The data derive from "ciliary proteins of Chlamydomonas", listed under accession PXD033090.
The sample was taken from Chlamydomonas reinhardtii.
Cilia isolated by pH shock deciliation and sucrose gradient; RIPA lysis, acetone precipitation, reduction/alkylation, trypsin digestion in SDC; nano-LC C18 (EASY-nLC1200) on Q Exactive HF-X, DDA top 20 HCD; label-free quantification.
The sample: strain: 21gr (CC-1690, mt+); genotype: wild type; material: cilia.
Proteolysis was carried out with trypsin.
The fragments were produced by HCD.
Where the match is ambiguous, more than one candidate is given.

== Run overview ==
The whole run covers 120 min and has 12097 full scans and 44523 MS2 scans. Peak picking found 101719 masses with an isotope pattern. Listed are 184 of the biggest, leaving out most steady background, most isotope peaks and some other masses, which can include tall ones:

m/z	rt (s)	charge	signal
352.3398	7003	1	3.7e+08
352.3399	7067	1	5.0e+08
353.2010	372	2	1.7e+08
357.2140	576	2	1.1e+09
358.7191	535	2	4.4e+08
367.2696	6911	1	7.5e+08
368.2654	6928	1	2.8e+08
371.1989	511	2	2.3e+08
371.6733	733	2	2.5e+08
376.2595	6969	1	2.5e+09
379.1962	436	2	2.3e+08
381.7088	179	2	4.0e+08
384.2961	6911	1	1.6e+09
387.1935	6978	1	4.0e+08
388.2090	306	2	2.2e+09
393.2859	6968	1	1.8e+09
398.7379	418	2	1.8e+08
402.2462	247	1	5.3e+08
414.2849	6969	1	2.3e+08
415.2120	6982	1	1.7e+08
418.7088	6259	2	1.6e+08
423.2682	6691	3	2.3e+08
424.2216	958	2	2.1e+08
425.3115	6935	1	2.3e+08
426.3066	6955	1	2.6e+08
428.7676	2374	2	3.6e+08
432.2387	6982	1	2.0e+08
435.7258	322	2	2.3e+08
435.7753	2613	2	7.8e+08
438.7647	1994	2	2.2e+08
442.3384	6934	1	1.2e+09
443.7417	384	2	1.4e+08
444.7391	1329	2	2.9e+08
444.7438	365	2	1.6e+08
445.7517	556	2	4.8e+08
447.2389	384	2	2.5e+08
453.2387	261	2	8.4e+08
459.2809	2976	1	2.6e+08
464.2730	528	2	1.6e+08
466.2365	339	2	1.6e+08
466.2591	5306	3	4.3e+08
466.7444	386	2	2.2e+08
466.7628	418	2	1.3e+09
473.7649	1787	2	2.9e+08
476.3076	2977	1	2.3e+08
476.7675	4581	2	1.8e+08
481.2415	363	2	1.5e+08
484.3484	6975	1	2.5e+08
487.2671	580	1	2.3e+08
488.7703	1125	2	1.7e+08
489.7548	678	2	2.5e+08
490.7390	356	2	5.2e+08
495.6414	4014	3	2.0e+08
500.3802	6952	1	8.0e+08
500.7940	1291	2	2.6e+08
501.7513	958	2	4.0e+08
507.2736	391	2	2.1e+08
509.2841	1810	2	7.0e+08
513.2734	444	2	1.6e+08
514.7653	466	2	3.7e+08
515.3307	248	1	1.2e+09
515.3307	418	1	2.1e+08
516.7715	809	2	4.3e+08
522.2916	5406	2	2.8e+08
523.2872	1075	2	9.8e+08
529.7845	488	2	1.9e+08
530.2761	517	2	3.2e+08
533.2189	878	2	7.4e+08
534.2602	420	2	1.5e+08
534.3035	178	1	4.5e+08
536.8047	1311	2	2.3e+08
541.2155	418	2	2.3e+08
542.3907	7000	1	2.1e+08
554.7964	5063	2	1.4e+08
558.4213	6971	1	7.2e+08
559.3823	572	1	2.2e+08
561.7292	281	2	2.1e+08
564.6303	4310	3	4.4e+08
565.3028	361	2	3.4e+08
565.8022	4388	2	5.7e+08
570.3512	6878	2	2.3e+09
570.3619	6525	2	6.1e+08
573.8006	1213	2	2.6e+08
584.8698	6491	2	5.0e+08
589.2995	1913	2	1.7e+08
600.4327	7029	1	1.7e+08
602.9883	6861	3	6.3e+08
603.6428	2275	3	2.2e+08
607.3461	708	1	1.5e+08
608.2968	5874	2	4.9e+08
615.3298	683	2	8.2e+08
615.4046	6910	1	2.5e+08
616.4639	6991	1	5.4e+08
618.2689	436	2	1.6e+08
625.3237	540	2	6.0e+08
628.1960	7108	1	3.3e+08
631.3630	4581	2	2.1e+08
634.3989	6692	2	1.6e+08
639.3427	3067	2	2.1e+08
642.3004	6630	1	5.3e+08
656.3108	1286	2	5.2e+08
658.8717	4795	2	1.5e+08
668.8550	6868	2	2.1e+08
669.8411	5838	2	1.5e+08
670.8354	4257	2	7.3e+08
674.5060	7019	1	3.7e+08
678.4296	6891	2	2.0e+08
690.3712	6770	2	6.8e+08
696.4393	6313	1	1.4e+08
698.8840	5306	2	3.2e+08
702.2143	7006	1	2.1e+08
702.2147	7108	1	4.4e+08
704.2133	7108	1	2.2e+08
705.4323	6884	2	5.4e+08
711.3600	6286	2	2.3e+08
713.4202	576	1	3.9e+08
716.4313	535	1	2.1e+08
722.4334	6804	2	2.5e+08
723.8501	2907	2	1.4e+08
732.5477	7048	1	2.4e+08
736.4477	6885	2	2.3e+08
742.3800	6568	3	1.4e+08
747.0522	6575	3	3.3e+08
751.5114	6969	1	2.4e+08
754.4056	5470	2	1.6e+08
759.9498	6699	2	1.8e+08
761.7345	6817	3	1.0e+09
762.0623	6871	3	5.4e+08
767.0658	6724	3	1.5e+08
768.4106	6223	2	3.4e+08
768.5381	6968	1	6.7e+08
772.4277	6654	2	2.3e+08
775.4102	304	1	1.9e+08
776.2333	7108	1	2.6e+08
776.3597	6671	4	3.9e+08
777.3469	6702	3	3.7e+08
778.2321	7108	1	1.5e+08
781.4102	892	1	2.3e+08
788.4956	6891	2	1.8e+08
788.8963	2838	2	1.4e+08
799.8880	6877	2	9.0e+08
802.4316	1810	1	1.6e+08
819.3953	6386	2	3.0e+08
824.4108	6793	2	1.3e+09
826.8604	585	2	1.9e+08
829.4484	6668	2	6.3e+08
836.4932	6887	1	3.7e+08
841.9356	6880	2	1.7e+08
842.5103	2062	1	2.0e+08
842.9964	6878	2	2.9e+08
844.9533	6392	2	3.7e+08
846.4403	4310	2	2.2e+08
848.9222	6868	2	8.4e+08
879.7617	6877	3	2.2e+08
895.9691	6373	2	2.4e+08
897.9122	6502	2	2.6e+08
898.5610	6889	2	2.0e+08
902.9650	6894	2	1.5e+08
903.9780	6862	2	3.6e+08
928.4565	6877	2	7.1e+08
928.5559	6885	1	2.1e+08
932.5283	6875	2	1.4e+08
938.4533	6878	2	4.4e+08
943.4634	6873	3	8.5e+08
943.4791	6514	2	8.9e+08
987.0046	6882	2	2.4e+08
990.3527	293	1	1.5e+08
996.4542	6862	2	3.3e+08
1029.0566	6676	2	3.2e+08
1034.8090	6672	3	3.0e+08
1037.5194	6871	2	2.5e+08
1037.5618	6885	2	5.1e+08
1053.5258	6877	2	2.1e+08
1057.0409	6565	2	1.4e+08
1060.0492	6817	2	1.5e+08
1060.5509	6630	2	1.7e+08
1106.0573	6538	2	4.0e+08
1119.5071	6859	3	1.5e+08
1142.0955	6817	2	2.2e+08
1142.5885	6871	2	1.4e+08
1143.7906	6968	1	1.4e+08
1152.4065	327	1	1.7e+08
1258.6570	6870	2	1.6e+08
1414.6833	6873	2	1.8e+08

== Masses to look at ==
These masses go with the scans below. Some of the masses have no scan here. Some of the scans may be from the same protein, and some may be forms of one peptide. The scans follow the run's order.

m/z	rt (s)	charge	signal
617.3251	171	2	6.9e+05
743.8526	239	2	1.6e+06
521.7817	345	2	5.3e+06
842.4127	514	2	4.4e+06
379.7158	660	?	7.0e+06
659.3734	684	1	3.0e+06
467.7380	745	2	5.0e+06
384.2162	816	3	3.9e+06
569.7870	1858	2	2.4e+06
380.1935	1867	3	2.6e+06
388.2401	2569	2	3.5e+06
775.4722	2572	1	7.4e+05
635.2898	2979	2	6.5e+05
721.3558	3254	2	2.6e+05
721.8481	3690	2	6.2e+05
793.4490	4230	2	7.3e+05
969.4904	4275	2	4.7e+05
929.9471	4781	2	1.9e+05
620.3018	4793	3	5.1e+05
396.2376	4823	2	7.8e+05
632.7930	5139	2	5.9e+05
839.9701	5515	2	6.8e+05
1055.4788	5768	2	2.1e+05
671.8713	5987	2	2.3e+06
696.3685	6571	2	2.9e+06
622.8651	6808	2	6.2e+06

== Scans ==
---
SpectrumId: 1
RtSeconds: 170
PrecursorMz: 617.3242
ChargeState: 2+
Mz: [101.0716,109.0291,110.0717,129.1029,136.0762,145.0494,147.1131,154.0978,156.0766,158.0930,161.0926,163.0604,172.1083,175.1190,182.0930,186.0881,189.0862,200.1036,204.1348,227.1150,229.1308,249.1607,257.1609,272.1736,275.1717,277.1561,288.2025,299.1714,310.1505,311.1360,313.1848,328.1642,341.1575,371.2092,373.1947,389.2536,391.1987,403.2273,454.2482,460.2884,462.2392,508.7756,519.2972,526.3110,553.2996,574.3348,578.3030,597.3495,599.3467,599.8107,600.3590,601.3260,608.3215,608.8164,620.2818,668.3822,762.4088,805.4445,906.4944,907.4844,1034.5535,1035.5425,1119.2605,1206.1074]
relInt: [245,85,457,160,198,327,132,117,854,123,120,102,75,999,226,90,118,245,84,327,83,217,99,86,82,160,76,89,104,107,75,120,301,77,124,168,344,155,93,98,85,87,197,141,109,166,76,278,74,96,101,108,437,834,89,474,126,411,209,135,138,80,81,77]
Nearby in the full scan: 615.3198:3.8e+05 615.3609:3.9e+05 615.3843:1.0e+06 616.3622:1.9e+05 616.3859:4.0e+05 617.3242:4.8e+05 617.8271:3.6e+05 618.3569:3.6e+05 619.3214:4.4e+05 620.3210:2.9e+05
Leading candidate: QAQTHAAHTLR (prob. 0.90)
Peak labels: 101.0716 is a1; 110.0717 is H immonium; 158.0930 is y1-NH3; 172.1083 is a2; 175.1190 is y1; 182.0930 is b2-H2O; 200.1036 is b2; 288.2025 is y2; 310.1505 is b3-H2O; 311.1360 is b3-NH3; 328.1642 is b3; 389.2536 is y3; 403.2273 is y7^2+; 508.7756 is y9-H2O^2+; 526.3110 is y4; 553.2996 is y10^2+; 597.3495 is y5; 608.3215 is p-H2O^2+; 608.8164 is p-NH3^2+; 620.2818 is b6-NH3; 668.3822 is y6; 805.4445 is y7; 906.4944 is y8; 1034.5535 is y9

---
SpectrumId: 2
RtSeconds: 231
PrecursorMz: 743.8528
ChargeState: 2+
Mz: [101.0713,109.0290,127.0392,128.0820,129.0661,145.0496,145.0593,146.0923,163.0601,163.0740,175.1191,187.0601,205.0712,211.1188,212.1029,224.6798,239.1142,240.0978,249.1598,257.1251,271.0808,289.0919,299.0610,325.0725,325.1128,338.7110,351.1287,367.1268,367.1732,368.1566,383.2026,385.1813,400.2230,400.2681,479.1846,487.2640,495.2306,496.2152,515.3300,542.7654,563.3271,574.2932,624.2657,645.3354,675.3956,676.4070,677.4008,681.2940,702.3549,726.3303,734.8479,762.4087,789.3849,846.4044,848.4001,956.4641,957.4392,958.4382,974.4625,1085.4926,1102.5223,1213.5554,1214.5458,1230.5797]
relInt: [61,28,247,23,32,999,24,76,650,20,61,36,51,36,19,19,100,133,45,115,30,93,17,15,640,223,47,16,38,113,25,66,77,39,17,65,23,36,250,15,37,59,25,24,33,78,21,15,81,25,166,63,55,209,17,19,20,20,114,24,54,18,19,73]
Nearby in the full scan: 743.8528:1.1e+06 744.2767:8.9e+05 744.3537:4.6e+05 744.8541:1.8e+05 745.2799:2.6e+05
Leading candidate: QQQQQGSGASSPQR (prob. 0.99)
Peak labels: 101.0713 is a1; 175.1191 is y1; 239.1142 is b2-H2O; 240.0978 is b2-NH3; 257.1251 is b2; 367.1732 is b3-H2O; 368.1566 is b3-NH3; 383.2026 is y3-NH3; 385.1813 is b3; 487.2640 is y4; 495.2306 is b4-H2O; 496.2152 is b4-NH3; 542.7654 is y11-H2O^2+; 574.2932 is y5; 624.2657 is b5-NH3; 645.3354 is y6; 681.2940 is b6-NH3; 702.3549 is y7; 734.8479 is p-H2O^2+; 789.3849 is y8; 846.4044 is y9; 956.4641 is y10-H2O; 957.4392 is y10-NH3; 958.4382 is y10-NH3 isotope; 974.4625 is y10; 1085.4926 is y11-NH3; 1102.5223 is y11; 1213.5554 is y12-NH3; 1230.5797 is y12

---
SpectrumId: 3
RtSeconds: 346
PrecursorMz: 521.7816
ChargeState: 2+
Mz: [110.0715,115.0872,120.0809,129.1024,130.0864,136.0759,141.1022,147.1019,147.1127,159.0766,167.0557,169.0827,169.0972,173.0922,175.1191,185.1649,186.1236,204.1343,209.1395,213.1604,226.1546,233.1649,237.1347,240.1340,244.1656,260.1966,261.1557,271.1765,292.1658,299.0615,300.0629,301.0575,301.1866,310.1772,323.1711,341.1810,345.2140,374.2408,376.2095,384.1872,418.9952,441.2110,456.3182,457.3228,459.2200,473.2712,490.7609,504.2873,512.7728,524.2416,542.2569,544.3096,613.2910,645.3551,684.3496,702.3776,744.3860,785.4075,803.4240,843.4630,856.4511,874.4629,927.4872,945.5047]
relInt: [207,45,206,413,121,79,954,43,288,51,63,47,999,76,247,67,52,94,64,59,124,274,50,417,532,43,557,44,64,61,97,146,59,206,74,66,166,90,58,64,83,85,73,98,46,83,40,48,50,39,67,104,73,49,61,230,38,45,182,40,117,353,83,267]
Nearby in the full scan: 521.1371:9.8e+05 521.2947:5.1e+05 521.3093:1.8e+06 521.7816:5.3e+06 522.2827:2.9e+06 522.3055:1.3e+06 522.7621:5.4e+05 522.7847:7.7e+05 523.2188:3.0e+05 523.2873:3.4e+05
Leading candidate: PAATGTAGATPK (prob. 0.99)
Peak labels: 129.1024 is y1-H2O; 130.0864 is y1-NH3; 141.1022 is a2; 147.1127 is y1; 159.0766 is TG internal; 169.0972 is b2; 173.0922 is AT internal; 226.1546 is y2-H2O; 240.1340 is b3; 244.1656 is y2; 323.1711 is b4-H2O; 341.1810 is b4; 345.2140 is y3; 473.2712 is y5; 512.7728 is p-H2O^2+; 544.3096 is y6; 645.3551 is y7; 702.3776 is y8; 785.4075 is y9-H2O; 803.4240 is y9; 856.4511 is y10-H2O; 874.4629 is y10; 927.4872 is y11-H2O; 945.5047 is y11

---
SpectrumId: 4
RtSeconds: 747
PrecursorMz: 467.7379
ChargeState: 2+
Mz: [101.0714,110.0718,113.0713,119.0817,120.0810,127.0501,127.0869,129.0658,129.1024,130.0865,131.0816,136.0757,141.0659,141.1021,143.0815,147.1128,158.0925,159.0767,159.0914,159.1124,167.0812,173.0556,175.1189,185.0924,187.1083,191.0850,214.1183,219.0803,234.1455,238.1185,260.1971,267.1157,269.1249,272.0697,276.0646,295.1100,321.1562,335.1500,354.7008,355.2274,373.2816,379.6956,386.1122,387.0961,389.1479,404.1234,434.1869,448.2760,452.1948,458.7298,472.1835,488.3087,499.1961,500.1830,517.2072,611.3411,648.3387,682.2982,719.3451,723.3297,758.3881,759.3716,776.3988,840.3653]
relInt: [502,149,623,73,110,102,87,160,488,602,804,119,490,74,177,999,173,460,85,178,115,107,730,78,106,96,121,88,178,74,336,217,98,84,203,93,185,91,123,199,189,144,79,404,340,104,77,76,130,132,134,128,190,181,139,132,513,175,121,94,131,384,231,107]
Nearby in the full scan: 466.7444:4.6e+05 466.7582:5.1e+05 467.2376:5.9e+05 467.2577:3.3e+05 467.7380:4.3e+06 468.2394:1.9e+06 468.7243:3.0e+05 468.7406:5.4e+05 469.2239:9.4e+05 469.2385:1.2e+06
Leading candidate: GTQC(cam)DLIK (prob. 0.99)
Peak labels: 101.0714 is Q immonium; 129.1024 is y1-H2O; 130.0865 is y1-NH3; 131.0816 is a2; 141.0659 is b2-H2O; 147.1128 is y1; 159.0767 is b2; 260.1971 is y2; 269.1249 is b3-H2O; 373.2816 is y3; 379.6956 is y6-H2O^2+; 389.1479 is C(cam)DL internal; 404.1234 is QC(cam)D internal; 458.7298 is p-H2O^2+; 488.3087 is y4; 517.2072 is QC(cam)DL internal; 648.3387 is y5; 758.3881 is y6-H2O; 759.3716 is y6-NH3; 776.3988 is y6

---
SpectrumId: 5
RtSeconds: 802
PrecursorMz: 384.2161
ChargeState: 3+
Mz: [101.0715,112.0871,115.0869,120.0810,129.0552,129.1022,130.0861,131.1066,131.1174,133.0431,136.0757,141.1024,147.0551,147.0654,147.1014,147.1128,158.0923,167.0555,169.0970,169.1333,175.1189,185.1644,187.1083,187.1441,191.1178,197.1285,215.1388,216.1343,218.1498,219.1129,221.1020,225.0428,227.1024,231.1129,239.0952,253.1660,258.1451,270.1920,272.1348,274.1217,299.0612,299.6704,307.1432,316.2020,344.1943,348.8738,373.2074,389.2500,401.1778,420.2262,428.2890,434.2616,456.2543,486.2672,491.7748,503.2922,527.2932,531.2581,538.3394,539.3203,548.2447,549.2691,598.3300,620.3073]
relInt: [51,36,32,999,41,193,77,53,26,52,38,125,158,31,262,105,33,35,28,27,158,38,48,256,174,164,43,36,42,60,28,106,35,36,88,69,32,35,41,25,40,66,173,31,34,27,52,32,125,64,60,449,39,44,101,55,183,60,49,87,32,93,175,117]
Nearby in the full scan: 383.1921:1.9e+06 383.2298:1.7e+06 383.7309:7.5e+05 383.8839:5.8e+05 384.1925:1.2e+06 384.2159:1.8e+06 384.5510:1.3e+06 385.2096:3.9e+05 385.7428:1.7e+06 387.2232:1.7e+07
Leading candidate: PADLRPPSAAR (prob. 0.99)
Peak labels: 112.0871 is R-NH3 immonium; 141.1024 is a2; 158.0923 is y1-NH3; 169.0970 is b2; 175.1189 is y1; 299.6704 is y6^2+; 434.2616 is y8^2+; 456.2543 is ADLR internal; 491.7748 is y9^2+; 527.2932 is y10^2+; 598.3300 is y6

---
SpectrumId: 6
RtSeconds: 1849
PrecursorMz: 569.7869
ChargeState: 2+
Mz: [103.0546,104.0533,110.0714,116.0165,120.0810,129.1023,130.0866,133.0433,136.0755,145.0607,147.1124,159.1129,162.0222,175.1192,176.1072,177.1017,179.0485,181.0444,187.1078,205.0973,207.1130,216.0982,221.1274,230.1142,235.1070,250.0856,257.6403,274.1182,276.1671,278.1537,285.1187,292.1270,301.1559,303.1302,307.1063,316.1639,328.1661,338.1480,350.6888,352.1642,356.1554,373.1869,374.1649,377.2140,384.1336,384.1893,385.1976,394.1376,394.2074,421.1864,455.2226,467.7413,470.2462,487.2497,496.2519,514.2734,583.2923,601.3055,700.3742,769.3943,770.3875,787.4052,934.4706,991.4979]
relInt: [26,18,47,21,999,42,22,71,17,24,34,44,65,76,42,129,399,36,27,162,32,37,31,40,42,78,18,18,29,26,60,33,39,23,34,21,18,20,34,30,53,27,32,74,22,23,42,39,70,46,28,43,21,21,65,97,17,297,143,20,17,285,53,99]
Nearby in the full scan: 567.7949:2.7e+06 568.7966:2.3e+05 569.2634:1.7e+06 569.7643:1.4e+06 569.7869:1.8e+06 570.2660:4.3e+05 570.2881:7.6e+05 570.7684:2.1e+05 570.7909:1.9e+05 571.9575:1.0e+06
Leading candidate: FGFSVSHTTR (prob. 0.99)
Peak labels: 110.0714 is H immonium; 120.0810 is F immonium; 159.1129 is SV-CO internal; 175.1192 is y1; 177.1017 is a2; 187.1078 is SV internal; 205.0973 is b2; 207.1130 is FS-CO internal; 235.1070 is FS internal; 274.1182 is GFS-H2O internal; 276.1671 is y2; 292.1270 is GFS internal; 301.1559 is y5^2+; 350.6888 is y6^2+; 352.1642 is b3; 377.2140 is y3; 385.1976 is y7-H2O^2+; 394.2074 is y7^2+; 421.1864 is b4-H2O; 467.7413 is y8^2+; 487.2497 is y9-H2O^2+; 496.2519 is y9^2+; 514.2734 is y4; 583.2923 is y5-H2O; 601.3055 is y5; 700.3742 is y6; 769.3943 is y7-H2O; 787.4052 is y7; 934.4706 is y8; 991.4979 is y9

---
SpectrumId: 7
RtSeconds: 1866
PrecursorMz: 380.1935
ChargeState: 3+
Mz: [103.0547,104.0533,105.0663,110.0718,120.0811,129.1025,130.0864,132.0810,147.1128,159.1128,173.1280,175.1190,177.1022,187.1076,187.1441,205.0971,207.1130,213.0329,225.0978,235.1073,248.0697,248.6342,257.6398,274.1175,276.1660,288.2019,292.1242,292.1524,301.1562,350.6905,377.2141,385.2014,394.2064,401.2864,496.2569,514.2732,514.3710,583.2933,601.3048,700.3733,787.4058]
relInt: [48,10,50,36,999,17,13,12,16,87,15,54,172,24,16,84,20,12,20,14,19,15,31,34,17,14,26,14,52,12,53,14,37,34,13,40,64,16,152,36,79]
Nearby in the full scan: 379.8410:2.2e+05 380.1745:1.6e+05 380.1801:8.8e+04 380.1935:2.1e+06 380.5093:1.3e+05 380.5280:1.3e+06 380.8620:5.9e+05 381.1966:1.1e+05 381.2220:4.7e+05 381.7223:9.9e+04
The same neutral mass as scan 6, at another charge and at about the same time. Shared peaks include scan 6's y3, y4, y5, y5^2+, y6, y6^2+, y7 and y7^2+.
Leading candidate: FGFSVSHTTR (prob. 0.99)
Peak labels: 110.0718 is H immonium; 120.0811 is F immonium; 159.1128 is SV-CO internal; 175.1190 is y1; 177.1022 is a2; 187.1076 is SV internal; 205.0971 is b2; 207.1130 is FS-CO internal; 225.0978 is SH internal; 235.1073 is FS internal; 248.6342 is y4-H2O^2+; 257.6398 is y4^2+; 276.1660 is y2; 292.1524 is y5-H2O^2+; 301.1562 is y5^2+; 350.6905 is y6^2+; 377.2141 is y3; 385.2014 is y7-H2O^2+; 394.2064 is y7^2+; 514.2732 is y4; 583.2933 is y5-H2O; 601.3048 is y5; 700.3733 is y6; 787.4058 is y7

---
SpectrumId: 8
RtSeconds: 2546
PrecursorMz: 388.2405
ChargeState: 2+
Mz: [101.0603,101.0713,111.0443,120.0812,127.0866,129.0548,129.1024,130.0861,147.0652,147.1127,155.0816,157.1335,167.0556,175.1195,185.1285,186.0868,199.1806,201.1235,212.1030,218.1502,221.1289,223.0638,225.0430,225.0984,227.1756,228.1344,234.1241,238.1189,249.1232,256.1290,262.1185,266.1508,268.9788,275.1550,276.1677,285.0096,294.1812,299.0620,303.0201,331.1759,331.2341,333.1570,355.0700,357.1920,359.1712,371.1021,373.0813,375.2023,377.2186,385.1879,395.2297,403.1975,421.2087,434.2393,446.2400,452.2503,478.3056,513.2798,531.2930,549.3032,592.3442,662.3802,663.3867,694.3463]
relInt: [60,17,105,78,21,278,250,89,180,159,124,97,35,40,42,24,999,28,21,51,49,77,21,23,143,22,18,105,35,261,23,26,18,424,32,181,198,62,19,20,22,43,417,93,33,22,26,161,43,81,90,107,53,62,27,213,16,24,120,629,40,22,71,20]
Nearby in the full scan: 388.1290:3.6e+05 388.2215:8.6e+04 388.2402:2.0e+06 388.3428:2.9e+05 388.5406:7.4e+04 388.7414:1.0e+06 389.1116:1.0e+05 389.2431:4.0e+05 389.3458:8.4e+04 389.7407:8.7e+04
Leading candidate: LLPGTFK (prob. 0.99)
Peak labels: 120.0812 is F immonium; 127.0866 is PG-CO internal; 129.1024 is y1-H2O; 130.0861 is y1-NH3; 147.1127 is y1; 155.0816 is PG internal; 199.1806 is a2; 221.1289 is TF-CO internal; 227.1756 is b2; 238.1189 is PGT-H2O internal; 249.1232 is TF internal; 256.1290 is PGT internal; 266.1508 is y5-H2O^2+; 275.1550 is y5^2+; 294.1812 is y2; 377.2186 is y3-H2O; 395.2297 is y3; 403.1975 is PGTF internal; 434.2393 is y4-H2O; 452.2503 is y4; 531.2930 is y5-H2O; 549.3032 is y5

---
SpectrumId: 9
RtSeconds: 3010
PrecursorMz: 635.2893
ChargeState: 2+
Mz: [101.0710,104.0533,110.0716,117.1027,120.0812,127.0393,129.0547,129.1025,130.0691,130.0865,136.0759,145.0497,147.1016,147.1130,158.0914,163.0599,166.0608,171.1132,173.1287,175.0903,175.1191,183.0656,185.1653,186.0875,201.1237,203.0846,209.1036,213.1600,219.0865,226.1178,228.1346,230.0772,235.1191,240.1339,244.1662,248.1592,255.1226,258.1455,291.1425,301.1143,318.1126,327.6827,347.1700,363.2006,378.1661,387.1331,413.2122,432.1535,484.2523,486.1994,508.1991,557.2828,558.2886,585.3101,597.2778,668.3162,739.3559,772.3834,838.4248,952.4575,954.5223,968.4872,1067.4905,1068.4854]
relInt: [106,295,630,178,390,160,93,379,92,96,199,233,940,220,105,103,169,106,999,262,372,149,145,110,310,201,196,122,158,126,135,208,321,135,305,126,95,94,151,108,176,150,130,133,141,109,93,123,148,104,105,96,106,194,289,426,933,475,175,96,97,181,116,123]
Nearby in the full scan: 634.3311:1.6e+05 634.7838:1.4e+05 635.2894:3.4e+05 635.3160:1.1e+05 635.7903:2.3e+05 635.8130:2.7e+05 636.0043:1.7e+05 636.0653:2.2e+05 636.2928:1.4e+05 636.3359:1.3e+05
Leading candidate: MADNVAAGYMAR (prob. 0.99)
Peak labels: 104.0533 is M immonium; 136.0759 is Y immonium; 158.0914 is y1-NH3; 175.0903 is a2; 175.1191 is y1; 203.0846 is b2; 301.1143 is ADN internal; 318.1126 is b3; 432.1535 is b4; 597.2778 is y5; 668.3162 is y6; 739.3559 is y7; 838.4248 is y8; 952.4575 is y9; 1067.4905 is y10; 1068.4854 is y10 isotope

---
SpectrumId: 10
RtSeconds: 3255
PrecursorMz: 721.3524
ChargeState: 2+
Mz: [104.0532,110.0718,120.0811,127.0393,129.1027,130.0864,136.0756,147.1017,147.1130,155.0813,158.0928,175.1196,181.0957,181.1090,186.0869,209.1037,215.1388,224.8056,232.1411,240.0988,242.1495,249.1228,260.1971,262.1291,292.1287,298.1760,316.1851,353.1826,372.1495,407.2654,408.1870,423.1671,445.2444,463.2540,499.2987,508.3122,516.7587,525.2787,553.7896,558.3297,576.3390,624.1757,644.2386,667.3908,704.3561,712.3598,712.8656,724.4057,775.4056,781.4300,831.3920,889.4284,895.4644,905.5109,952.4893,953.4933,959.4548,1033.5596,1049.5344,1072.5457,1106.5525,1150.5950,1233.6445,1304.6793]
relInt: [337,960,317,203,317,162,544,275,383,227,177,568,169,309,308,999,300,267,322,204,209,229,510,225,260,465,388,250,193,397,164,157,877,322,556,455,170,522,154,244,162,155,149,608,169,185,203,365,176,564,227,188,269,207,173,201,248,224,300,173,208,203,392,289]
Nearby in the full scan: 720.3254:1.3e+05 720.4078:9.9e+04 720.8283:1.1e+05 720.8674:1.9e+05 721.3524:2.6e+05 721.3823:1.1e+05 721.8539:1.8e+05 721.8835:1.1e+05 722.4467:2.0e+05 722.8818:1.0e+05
Leading candidate: FGMGPGNGGPAPVQR (prob. 0.98)
Peak labels: 104.0532 is M immonium; 120.0811 is F immonium; 158.0928 is y1-NH3; 175.1196 is y1; 499.2987 is y4; 516.7587 is y11-NH3^2+; 525.2787 is y11^2+; 553.7896 is y12^2+; 644.2386 is b7-NH3; 667.3908 is y6; 712.3598 is p-H2O^2+; 712.8656 is p-H2O^2+ isotope; 724.4057 is y7; 781.4300 is y8; 895.4644 is y9; 952.4893 is y10; 953.4933 is y10 isotope; 1049.5344 is y11; 1106.5525 is y12

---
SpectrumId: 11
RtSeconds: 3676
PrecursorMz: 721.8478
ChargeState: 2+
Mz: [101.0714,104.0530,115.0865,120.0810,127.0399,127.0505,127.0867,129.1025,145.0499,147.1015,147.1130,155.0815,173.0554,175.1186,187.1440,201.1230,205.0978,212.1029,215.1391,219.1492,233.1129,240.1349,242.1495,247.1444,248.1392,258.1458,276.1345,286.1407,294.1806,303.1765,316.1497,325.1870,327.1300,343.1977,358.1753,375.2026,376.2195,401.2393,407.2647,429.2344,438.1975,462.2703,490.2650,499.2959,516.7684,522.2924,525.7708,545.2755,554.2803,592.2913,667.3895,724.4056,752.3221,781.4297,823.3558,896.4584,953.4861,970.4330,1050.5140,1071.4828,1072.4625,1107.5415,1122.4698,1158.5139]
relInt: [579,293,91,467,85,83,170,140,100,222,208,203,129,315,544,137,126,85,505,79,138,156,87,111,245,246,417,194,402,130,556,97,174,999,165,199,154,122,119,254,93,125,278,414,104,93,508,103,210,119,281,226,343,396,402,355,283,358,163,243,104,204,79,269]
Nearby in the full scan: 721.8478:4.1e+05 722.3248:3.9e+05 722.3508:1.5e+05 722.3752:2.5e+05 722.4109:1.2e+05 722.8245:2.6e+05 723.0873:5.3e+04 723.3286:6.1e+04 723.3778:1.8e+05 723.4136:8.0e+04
Compared with scan 10, the neutral mass is about 0.99 Da heavier. Shared peaks include scan 10's y1, y4, y6, y7 and y8. Shifted by that mass, divided by the ion's charge: that scan's y9 to 896.4584, y10 to 953.4861, y11 to 1050.5140, y11^2+ to 525.7708, y12 to 1107.5415.
Leading candidate: FGMGPGN(deam)GGPAPVQR (prob. 0.99)
Peak labels: 101.0714 is Q immonium; 104.0530 is M immonium; 120.0810 is F immonium; 175.1186 is y1; 205.0978 is b2; 212.1029 is GPG internal; 303.1765 is y2; 325.1870 is PVQ internal; 327.1300 is GPGN(deam) internal; 499.2959 is y4; 525.7708 is y11^2+; 554.2803 is y12^2+; 667.3895 is y6; 724.4056 is y7; 781.4297 is y8; 896.4584 is y9; 953.4861 is y10; 1050.5140 is y11; 1107.5415 is y12

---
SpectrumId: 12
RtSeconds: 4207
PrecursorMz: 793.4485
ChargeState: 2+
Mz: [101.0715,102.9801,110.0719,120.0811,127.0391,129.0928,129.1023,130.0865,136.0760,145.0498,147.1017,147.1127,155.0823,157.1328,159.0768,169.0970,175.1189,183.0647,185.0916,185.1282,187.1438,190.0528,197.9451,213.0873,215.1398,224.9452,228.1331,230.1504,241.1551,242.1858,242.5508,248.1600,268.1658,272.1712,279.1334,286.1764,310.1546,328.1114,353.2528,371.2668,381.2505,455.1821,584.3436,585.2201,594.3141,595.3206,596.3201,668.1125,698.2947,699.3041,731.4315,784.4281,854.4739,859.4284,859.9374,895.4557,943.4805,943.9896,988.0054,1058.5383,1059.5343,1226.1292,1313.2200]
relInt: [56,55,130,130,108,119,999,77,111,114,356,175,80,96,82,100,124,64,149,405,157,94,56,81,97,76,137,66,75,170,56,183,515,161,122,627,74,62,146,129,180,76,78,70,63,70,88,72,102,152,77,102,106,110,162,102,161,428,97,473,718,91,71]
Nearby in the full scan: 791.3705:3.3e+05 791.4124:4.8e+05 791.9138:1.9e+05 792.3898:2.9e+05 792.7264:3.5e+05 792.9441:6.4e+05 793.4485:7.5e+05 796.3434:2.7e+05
Leading candidate: IATLKPDDQELLTK as its M+1 isotope (prob. 0.90)
Peak labels: 101.0715 is Q immonium; 129.1023 is y1-H2O; 130.0865 is y1-NH3; 147.1127 is y1; 157.1328 is a2; 185.1282 is b2; 230.1504 is y2-H2O; 248.1600 is y2; 268.1658 is b3-H2O; 286.1764 is b3; 328.1114 is PDD internal; 381.2505 is b4-H2O; 585.2201 is PDDQE internal; 698.2947 is PDDQEL internal; 699.3041 is PDDQEL internal isotope; 731.4315 is y6; 784.4281 is p-NH3^2+; 943.4805 is y8-H2O; 1058.5383 is y9; 1059.5343 is y9 isotope

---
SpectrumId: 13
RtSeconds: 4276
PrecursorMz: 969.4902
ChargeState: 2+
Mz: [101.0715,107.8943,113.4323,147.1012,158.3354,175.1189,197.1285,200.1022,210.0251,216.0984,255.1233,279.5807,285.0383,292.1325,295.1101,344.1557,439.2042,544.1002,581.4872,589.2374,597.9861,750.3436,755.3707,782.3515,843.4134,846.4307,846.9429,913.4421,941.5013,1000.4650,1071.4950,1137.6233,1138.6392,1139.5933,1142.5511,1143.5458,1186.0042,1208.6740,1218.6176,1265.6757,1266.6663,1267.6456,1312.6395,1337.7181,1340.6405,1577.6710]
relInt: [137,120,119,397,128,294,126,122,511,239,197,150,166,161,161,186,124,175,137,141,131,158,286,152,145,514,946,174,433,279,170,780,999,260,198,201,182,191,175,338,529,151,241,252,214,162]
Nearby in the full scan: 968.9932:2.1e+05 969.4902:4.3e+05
Leading candidate: AGSQQEAGAPVPVAEEQLR as its M+1 isotope (prob. 0.90)
Peak labels: 101.0715 is a2; 175.1189 is y1; 200.1022 is AGA internal; 216.0984 is b3; 344.1557 is b4; 782.3515 is b9-H2O; 941.5013 is y8; 1137.6233 is y10; 1208.6740 is y11; 1265.6757 is y12

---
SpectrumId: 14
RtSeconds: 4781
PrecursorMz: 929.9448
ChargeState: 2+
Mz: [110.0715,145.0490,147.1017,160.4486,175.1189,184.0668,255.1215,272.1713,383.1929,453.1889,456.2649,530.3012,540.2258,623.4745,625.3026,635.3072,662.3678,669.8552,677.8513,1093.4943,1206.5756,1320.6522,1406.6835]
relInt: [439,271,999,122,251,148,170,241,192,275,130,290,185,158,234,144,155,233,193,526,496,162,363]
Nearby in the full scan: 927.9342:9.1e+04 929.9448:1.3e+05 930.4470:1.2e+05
Leading candidate: SPMHSILGGGGGYDAVAGGR (prob. 0.90)
Peak labels: 110.0715 is H immonium; 175.1189 is y1; 453.1889 is b4; 530.3012 is y6; 540.2258 is b5; 1093.4943 is y13; 1206.5756 is y14; 1406.6835 is y16

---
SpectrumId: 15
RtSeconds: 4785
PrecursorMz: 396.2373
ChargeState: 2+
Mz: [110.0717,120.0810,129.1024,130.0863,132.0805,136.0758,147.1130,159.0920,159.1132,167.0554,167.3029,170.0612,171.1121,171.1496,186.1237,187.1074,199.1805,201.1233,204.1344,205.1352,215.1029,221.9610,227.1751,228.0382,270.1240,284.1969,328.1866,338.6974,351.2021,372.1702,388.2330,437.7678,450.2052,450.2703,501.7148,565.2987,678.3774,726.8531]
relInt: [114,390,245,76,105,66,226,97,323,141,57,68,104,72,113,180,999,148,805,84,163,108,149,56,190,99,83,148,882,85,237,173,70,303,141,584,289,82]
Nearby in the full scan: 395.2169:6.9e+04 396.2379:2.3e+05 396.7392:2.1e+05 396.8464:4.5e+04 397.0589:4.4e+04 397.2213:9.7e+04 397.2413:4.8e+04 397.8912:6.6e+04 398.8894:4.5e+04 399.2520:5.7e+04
Leading candidate: LLDVFGK (prob. 0.99)
Peak labels: 120.0810 is F immonium; 129.1024 is y1-H2O; 130.0863 is y1-NH3; 147.1130 is y1; 186.1237 is y2-H2O; 187.1074 is y2-NH3; 199.1805 is a2; 204.1344 is y2; 205.1352 is y2 isotope; 215.1029 is DV internal; 227.1751 is b2; 328.1866 is LDV internal; 351.2021 is y3; 450.2703 is y4; 565.2987 is y5; 678.3774 is y6

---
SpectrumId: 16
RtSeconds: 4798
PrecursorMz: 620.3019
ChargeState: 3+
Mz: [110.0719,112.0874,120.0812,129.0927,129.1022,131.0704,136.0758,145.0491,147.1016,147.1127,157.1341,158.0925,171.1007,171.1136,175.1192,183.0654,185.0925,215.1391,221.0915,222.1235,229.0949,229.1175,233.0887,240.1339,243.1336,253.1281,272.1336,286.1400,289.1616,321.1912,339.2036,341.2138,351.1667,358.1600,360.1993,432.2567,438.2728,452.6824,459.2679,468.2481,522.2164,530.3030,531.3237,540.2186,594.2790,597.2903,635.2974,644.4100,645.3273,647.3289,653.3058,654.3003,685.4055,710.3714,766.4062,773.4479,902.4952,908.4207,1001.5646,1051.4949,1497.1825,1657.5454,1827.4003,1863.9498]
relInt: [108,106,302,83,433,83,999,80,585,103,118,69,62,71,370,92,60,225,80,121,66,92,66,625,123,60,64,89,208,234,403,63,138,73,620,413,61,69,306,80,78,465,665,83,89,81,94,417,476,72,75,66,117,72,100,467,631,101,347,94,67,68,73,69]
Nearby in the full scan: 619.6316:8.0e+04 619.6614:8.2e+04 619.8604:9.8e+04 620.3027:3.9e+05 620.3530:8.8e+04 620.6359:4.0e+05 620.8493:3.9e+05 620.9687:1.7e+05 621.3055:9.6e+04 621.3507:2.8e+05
Same neutral mass as scan 14, in a different charge state and at about the same time. The peaks in common include that scan's b5, y1 and y6.
Leading candidate: SPMHSILGGGGGYDAVAGGR (prob. 0.99)
Peak labels: 110.0719 is H immonium; 112.0874 is R-NH3 immonium; 136.0758 is Y immonium; 158.0925 is y1-NH3; 175.1192 is y1; 185.0925 is b2; 229.0949 is GGGG internal; 272.1336 is y3-NH3; 286.1400 is DAV internal; 289.1616 is y3; 360.1993 is y4; 459.2679 is y5; 522.2164 is b5-H2O; 530.3030 is y6; 540.2186 is b5; 635.2974 is b6-H2O; 645.3273 is y7; 653.3058 is b6; 1051.4949 is b12

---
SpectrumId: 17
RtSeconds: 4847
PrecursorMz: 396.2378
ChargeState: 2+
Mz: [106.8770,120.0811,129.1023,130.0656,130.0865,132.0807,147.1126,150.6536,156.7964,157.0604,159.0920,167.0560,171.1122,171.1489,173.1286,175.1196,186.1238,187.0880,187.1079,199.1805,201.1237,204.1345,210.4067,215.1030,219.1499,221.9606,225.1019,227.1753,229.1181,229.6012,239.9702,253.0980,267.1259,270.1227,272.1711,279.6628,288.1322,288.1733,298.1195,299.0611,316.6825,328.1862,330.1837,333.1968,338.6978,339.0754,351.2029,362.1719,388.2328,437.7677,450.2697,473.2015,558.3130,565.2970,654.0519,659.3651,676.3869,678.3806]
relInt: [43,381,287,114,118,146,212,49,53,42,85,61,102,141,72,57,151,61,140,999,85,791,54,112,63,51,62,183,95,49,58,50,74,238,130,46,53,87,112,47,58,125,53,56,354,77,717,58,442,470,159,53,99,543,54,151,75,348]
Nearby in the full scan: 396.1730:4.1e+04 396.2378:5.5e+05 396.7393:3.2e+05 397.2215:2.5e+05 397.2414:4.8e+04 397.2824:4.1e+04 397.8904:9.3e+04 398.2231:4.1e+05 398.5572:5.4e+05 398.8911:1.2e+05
Same precursor as scan 15. Shared peaks include that scan's b2, y1, y2, y3, y4, y5 and y6.
Leading candidate: LLDVFGK (prob. 0.99)
Peak labels: 120.0811 is F immonium; 129.1023 is y1-H2O; 130.0865 is y1-NH3; 147.1126 is y1; 186.1238 is y2-H2O; 187.1079 is y2-NH3; 199.1805 is a2; 201.1237 is LD-CO internal; 204.1345 is y2; 215.1030 is DV internal; 227.1753 is b2; 229.1181 is LD internal; 328.1862 is LDV internal; 351.2029 is y3; 362.1719 is DVF internal; 450.2697 is y4; 565.2970 is y5; 678.3806 is y6

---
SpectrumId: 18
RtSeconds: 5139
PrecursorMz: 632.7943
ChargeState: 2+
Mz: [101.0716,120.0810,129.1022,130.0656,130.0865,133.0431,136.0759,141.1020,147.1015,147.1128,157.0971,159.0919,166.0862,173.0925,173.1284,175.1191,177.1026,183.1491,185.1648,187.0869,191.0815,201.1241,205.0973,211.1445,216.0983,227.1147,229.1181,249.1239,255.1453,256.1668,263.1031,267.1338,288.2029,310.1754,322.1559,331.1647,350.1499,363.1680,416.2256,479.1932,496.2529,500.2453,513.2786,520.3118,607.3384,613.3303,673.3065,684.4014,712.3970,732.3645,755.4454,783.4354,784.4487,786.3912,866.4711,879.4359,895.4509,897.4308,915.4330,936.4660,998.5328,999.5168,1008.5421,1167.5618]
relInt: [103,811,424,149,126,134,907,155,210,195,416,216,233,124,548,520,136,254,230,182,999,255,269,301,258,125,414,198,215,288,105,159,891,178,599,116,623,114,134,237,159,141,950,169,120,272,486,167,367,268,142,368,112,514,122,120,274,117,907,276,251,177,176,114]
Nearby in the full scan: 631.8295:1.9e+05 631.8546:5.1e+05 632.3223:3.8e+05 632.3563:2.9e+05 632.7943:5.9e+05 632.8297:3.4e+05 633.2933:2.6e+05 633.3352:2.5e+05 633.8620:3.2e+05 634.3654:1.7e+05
Leading candidate: YWELC(cam)PPGSR (prob. 0.99)
Peak labels: 133.0431 is C(cam) immonium; 136.0759 is Y immonium; 159.0919 is W immonium; 175.1191 is y1; 322.1559 is a2; 350.1499 is b2; 416.2256 is y4; 479.1932 is b3; 496.2529 is y5-NH3; 513.2786 is y5; 673.3065 is y6; 786.3912 is y7; 897.4308 is y8-H2O; 915.4330 is y8

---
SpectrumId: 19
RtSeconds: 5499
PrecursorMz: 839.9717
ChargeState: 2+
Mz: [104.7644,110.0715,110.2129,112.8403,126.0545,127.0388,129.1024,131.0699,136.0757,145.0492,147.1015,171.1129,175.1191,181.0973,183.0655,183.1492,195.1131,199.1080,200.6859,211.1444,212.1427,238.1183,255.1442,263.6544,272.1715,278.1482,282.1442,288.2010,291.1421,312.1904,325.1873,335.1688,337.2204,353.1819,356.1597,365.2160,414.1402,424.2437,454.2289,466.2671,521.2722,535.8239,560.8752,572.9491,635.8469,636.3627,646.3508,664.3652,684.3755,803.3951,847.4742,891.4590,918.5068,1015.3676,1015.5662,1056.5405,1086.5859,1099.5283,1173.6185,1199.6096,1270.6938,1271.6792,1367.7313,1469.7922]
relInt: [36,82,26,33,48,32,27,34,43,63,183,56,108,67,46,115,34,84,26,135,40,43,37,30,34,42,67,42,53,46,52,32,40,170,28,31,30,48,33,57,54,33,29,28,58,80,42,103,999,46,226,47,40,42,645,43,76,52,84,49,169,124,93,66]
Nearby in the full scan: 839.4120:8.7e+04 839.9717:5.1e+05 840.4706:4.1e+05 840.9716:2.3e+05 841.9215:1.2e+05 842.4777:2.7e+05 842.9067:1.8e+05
Leading candidate: LPTPPSAPAPPPAAAAPR (prob. 0.99)
Peak labels: 171.1129 is PT-CO internal; 175.1191 is y1; 181.0973 is PT-H2O internal; 183.1492 is a2; 195.1131 is PP internal; 199.1080 is PT internal; 211.1444 is b2; 255.1442 is y2-NH3; 272.1715 is y2; 282.1442 is PPS internal; 312.1904 is b3; 353.1819 is PPSA internal; 424.2437 is y9^2+; 521.2722 is PPSAPA internal; 635.8469 is y14^2+; 646.3508 is b7-H2O; 664.3652 is b7; 684.3755 is y15^2+; 847.4742 is y9; 918.5068 is y10; 1015.5662 is y11; 1086.5859 is y12; 1173.6185 is y13; 1270.6938 is y14; 1367.7313 is y15

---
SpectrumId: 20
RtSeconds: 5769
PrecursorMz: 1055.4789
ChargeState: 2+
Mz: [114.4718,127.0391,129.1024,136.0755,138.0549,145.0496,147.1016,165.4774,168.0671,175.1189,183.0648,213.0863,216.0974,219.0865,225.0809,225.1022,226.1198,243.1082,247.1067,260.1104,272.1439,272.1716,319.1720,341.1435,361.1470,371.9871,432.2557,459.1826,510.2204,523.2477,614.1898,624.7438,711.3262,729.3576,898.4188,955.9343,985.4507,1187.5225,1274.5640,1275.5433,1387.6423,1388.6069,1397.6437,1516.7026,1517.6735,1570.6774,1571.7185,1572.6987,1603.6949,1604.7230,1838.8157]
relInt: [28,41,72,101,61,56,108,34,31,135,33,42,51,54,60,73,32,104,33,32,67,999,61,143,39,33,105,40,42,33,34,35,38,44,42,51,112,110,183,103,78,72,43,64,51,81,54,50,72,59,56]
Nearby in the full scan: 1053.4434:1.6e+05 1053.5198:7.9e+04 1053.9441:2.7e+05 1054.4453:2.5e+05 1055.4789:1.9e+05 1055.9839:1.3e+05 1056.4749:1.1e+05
Leading candidate: YTNQSELSMASTSYDLSGR (prob. 0.99)
Peak labels: 136.0755 is Y immonium; 175.1189 is y1; 247.1067 is b2-H2O; 319.1720 is y3; 361.1470 is b3-H2O; 432.2557 is y4; 459.1826 is NQSE internal; 898.4188 is y8; 985.4507 is y9; 1187.5225 is y11; 1274.5640 is y12; 1387.6423 is y13; 1516.7026 is y14; 1603.6949 is y15

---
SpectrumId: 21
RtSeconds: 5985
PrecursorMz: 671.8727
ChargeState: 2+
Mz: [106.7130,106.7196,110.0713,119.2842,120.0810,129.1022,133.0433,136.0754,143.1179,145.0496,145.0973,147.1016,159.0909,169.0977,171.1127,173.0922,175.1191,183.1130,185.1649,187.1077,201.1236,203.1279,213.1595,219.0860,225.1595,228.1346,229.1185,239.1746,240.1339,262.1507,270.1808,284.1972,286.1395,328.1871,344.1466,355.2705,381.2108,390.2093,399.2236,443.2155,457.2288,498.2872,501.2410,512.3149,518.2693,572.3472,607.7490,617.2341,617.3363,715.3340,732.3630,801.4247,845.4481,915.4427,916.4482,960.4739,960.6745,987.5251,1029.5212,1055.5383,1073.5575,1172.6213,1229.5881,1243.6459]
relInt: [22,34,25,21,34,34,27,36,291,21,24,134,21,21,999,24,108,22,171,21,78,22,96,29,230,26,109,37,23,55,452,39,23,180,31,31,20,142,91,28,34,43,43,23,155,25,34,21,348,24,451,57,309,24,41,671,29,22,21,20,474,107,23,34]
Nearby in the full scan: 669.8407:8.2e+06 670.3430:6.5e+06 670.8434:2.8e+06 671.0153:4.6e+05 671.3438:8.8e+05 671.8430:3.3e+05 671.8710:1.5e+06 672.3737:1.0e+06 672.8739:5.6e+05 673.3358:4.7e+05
Leading candidate: VAVLDIDVQGASR (prob. 0.99)
Peak labels: 143.1179 is a2; 171.1127 is b2; 175.1191 is y1; 185.1649 is VL-CO internal; 201.1236 is LD-CO internal; 213.1595 is VL internal; 228.1346 is VQ internal; 229.1185 is LD internal; 262.1507 is y2; 270.1808 is b3; 284.1972 is AVL internal; 328.1871 is VLD internal; 344.1466 is DID internal; 390.2093 is y4; 399.2236 is AVLD internal; 443.2155 is DIDV internal; 457.2288 is LDID internal; 498.2872 is b5; 501.2410 is y5-NH3; 518.2693 is y5; 617.3363 is y6; 715.3340 is y7-NH3; 732.3630 is y7; 845.4481 is y8; 960.4739 is y9; 1055.5383 is y10-H2O; 1073.5575 is y10; 1172.6213 is y11

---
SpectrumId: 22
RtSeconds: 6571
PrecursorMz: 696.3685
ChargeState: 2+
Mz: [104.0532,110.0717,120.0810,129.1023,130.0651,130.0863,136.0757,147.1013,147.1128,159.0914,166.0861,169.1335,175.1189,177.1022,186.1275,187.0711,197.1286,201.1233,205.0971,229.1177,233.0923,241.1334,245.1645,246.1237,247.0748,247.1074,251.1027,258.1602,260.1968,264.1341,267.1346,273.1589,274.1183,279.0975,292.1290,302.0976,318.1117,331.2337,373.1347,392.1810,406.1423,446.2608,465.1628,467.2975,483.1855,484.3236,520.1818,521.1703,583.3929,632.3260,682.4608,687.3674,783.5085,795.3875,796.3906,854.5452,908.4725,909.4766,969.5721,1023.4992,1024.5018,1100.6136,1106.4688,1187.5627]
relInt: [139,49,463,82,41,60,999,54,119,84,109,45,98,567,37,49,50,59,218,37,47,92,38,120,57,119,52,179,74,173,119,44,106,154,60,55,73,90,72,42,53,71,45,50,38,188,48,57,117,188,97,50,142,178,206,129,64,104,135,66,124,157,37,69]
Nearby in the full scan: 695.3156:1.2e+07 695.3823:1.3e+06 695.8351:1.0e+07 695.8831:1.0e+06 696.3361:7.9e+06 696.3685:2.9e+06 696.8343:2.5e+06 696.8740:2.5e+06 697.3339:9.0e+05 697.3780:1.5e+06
Leading candidate: QYMDATVVPVLR (prob. 0.90)
Peak labels: 104.0532 is M immonium; 136.0757 is Y immonium; 175.1189 is y1; 264.1341 is a2; 274.1183 is b2-H2O; 292.1290 is b2; 318.1117 is MDA internal; 406.1423 is b3-NH3; 467.2975 is y4-NH3; 484.3236 is y4; 520.1818 is b4-H2O; 521.1703 is b4-NH3; 583.3929 is y5; 682.4608 is y6; 687.3674 is p-H2O^2+; 783.5085 is y7; 854.5452 is y8; 969.5721 is y9; 1100.6136 is y10
Probable co-eluting peptide: GFYDLYGEDALK, 2+, precursor 695.83. Ions: 147.1128 is y1; 205.0971 is b2; 260.1968 is y2; 331.2337 is y3; 446.2608 is y4; 483.1855 is b4; 632.3260 is y6; 795.3875 is y7; 908.4725 is y8; 1023.4992 is y9

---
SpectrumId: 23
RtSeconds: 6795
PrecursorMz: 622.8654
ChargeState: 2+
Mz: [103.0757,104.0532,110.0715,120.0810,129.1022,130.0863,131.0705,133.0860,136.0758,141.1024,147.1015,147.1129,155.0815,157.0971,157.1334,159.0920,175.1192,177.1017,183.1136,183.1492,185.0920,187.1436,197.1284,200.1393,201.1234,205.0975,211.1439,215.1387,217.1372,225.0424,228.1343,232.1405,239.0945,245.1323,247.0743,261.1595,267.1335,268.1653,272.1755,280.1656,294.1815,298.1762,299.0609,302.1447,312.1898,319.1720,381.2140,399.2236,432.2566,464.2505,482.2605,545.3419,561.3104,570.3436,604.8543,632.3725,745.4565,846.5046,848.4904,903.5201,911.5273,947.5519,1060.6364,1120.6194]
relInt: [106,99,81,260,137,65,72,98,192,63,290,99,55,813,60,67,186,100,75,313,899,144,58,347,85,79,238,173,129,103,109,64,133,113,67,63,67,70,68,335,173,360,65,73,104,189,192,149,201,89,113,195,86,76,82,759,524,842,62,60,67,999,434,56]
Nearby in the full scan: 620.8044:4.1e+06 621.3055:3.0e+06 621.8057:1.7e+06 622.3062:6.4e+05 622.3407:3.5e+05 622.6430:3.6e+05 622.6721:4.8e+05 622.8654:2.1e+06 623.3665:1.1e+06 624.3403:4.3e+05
Leading candidate: SPLTTLSLLSGR (prob. 0.99)
Peak labels: 157.0971 is a2; 175.1192 is y1; 183.1136 is LS-H2O internal; 183.1492 is PL-CO internal; 185.0920 is b2; 187.1436 is LT-CO internal; 197.1284 is LT-H2O internal; 201.1234 is LS internal; 211.1439 is PL internal; 215.1387 is LT internal; 232.1405 is y2; 280.1656 is b3-H2O; 294.1815 is PLT-H2O internal; 298.1762 is b3; 302.1447 is y3-NH3; 312.1898 is PLT internal; 319.1720 is y3; 381.2140 is b4-H2O; 399.2236 is b4; 432.2566 is y4; 482.2605 is b5-H2O; 545.3419 is y5; 570.3436 is y11-H2O^2+; 632.3725 is y6; 745.4565 is y7; 846.5046 is y8; 947.5519 is y9; 1060.6364 is y10

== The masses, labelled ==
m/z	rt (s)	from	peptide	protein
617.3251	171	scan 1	QAQTHAAHTLR	Uncharacterized protein (A0A2K3D6N7)
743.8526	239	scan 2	QQQQQGSGASSPQR	Alpha-tubulin N-acetyltransferase (A0A2K3DKX5)
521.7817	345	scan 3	PAATGTAGATPK	EF-1-gamma C-terminal domain-containing protein (A0A2K3CW94)
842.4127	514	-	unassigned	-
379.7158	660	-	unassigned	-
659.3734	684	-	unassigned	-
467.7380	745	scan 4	GTQC(cam)DLIK	Guanylate kinase 1 (A0A2K3DHS7)
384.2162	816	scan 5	PADLRPPSAAR	Guanylate kinase 1 (A0A2K3DHS7)
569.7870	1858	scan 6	FGFSVSHTTR	Guanylate kinase 1 (A0A2K3DHS7)
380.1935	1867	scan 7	FGFSVSHTTR	Guanylate kinase 1 (A0A2K3DHS7)
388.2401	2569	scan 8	LLPGTFK	Guanylate kinase 1 (A0A2K3DHS7)
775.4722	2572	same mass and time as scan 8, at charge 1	LLPGTFK	Guanylate kinase 1 (A0A2K3DHS7)
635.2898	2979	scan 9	MADNVAAGYMAR	EF-1-gamma C-terminal domain-containing protein (A0A2K3CW94)
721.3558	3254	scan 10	FGMGPGNGGPAPVQR	Alpha-tubulin N-acetyltransferase (A0A2K3DKX5)
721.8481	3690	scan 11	FGMGPGN(deam)GGPAPVQR	Alpha-tubulin N-acetyltransferase (A0A2K3DKX5)
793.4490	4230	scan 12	IATLKPDDQELLTK as its M+1 isotope	Alpha-tubulin N-acetyltransferase (A0A2K3DKX5)
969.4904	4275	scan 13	AGSQQEAGAPVPVAEEQLR as its M+1 isotope	EF-1-gamma C-terminal domain-containing protein (A0A2K3CW94)
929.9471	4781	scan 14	SPMHSILGGGGGYDAVAGGR	Alpha-tubulin N-acetyltransferase (A0A2K3DKX5)
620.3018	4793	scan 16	SPMHSILGGGGGYDAVAGGR	Alpha-tubulin N-acetyltransferase (A0A2K3DKX5)
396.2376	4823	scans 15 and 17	LLDVFGK	Alpha-tubulin N-acetyltransferase (A0A2K3DKX5)
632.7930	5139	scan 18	YWELC(cam)PPGSR	Alpha-tubulin N-acetyltransferase (A0A2K3DKX5)
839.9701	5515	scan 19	LPTPPSAPAPPPAAAAPR	Guanylate kinase 1 (A0A2K3DHS7)
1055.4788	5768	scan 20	YTNQSELSMASTSYDLSGR	EF-1-gamma C-terminal domain-containing protein (A0A2K3CW94)
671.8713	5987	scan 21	VAVLDIDVQGASR	Guanylate kinase 1 (A0A2K3DHS7)
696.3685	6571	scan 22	QYMDATVVPVLR	Guanylate kinase 1 (A0A2K3DHS7)
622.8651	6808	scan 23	SPLTTLSLLSGR	EF-1-gamma C-terminal domain-containing protein (A0A2K3CW94)

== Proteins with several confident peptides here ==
- Scans 2, 10, 11, 12, 14, 15, 16, 17 and 18: 6 peptides of Alpha-tubulin N-acetyltransferase (CHLRE_07g345150v5, A0A2K3DKX5). These scans cover residues 24-44, 178-187, 330-343 and 452-486 of its 639 residues.
- Scans 3, 9, 13, 20 and 23: 5 peptides of EF-1-gamma C-terminal domain-containing protein (CHLRE_16g690991v5, A0A2K3CW94). These scans cover residues 18-36, 42-53, 156-174, 237-248 and 345-356 of its 359 residues.
- Scans 4, 5, 6, 7, 8, 19, 21 and 22: 7 peptides of Guanylate kinase 1 (CHLRE_08g377350v5, A0A2K3DHS7). These scans cover residues 248-255, 786-795, 851-863, 944-979 and 1036-1047 of its 1090 residues.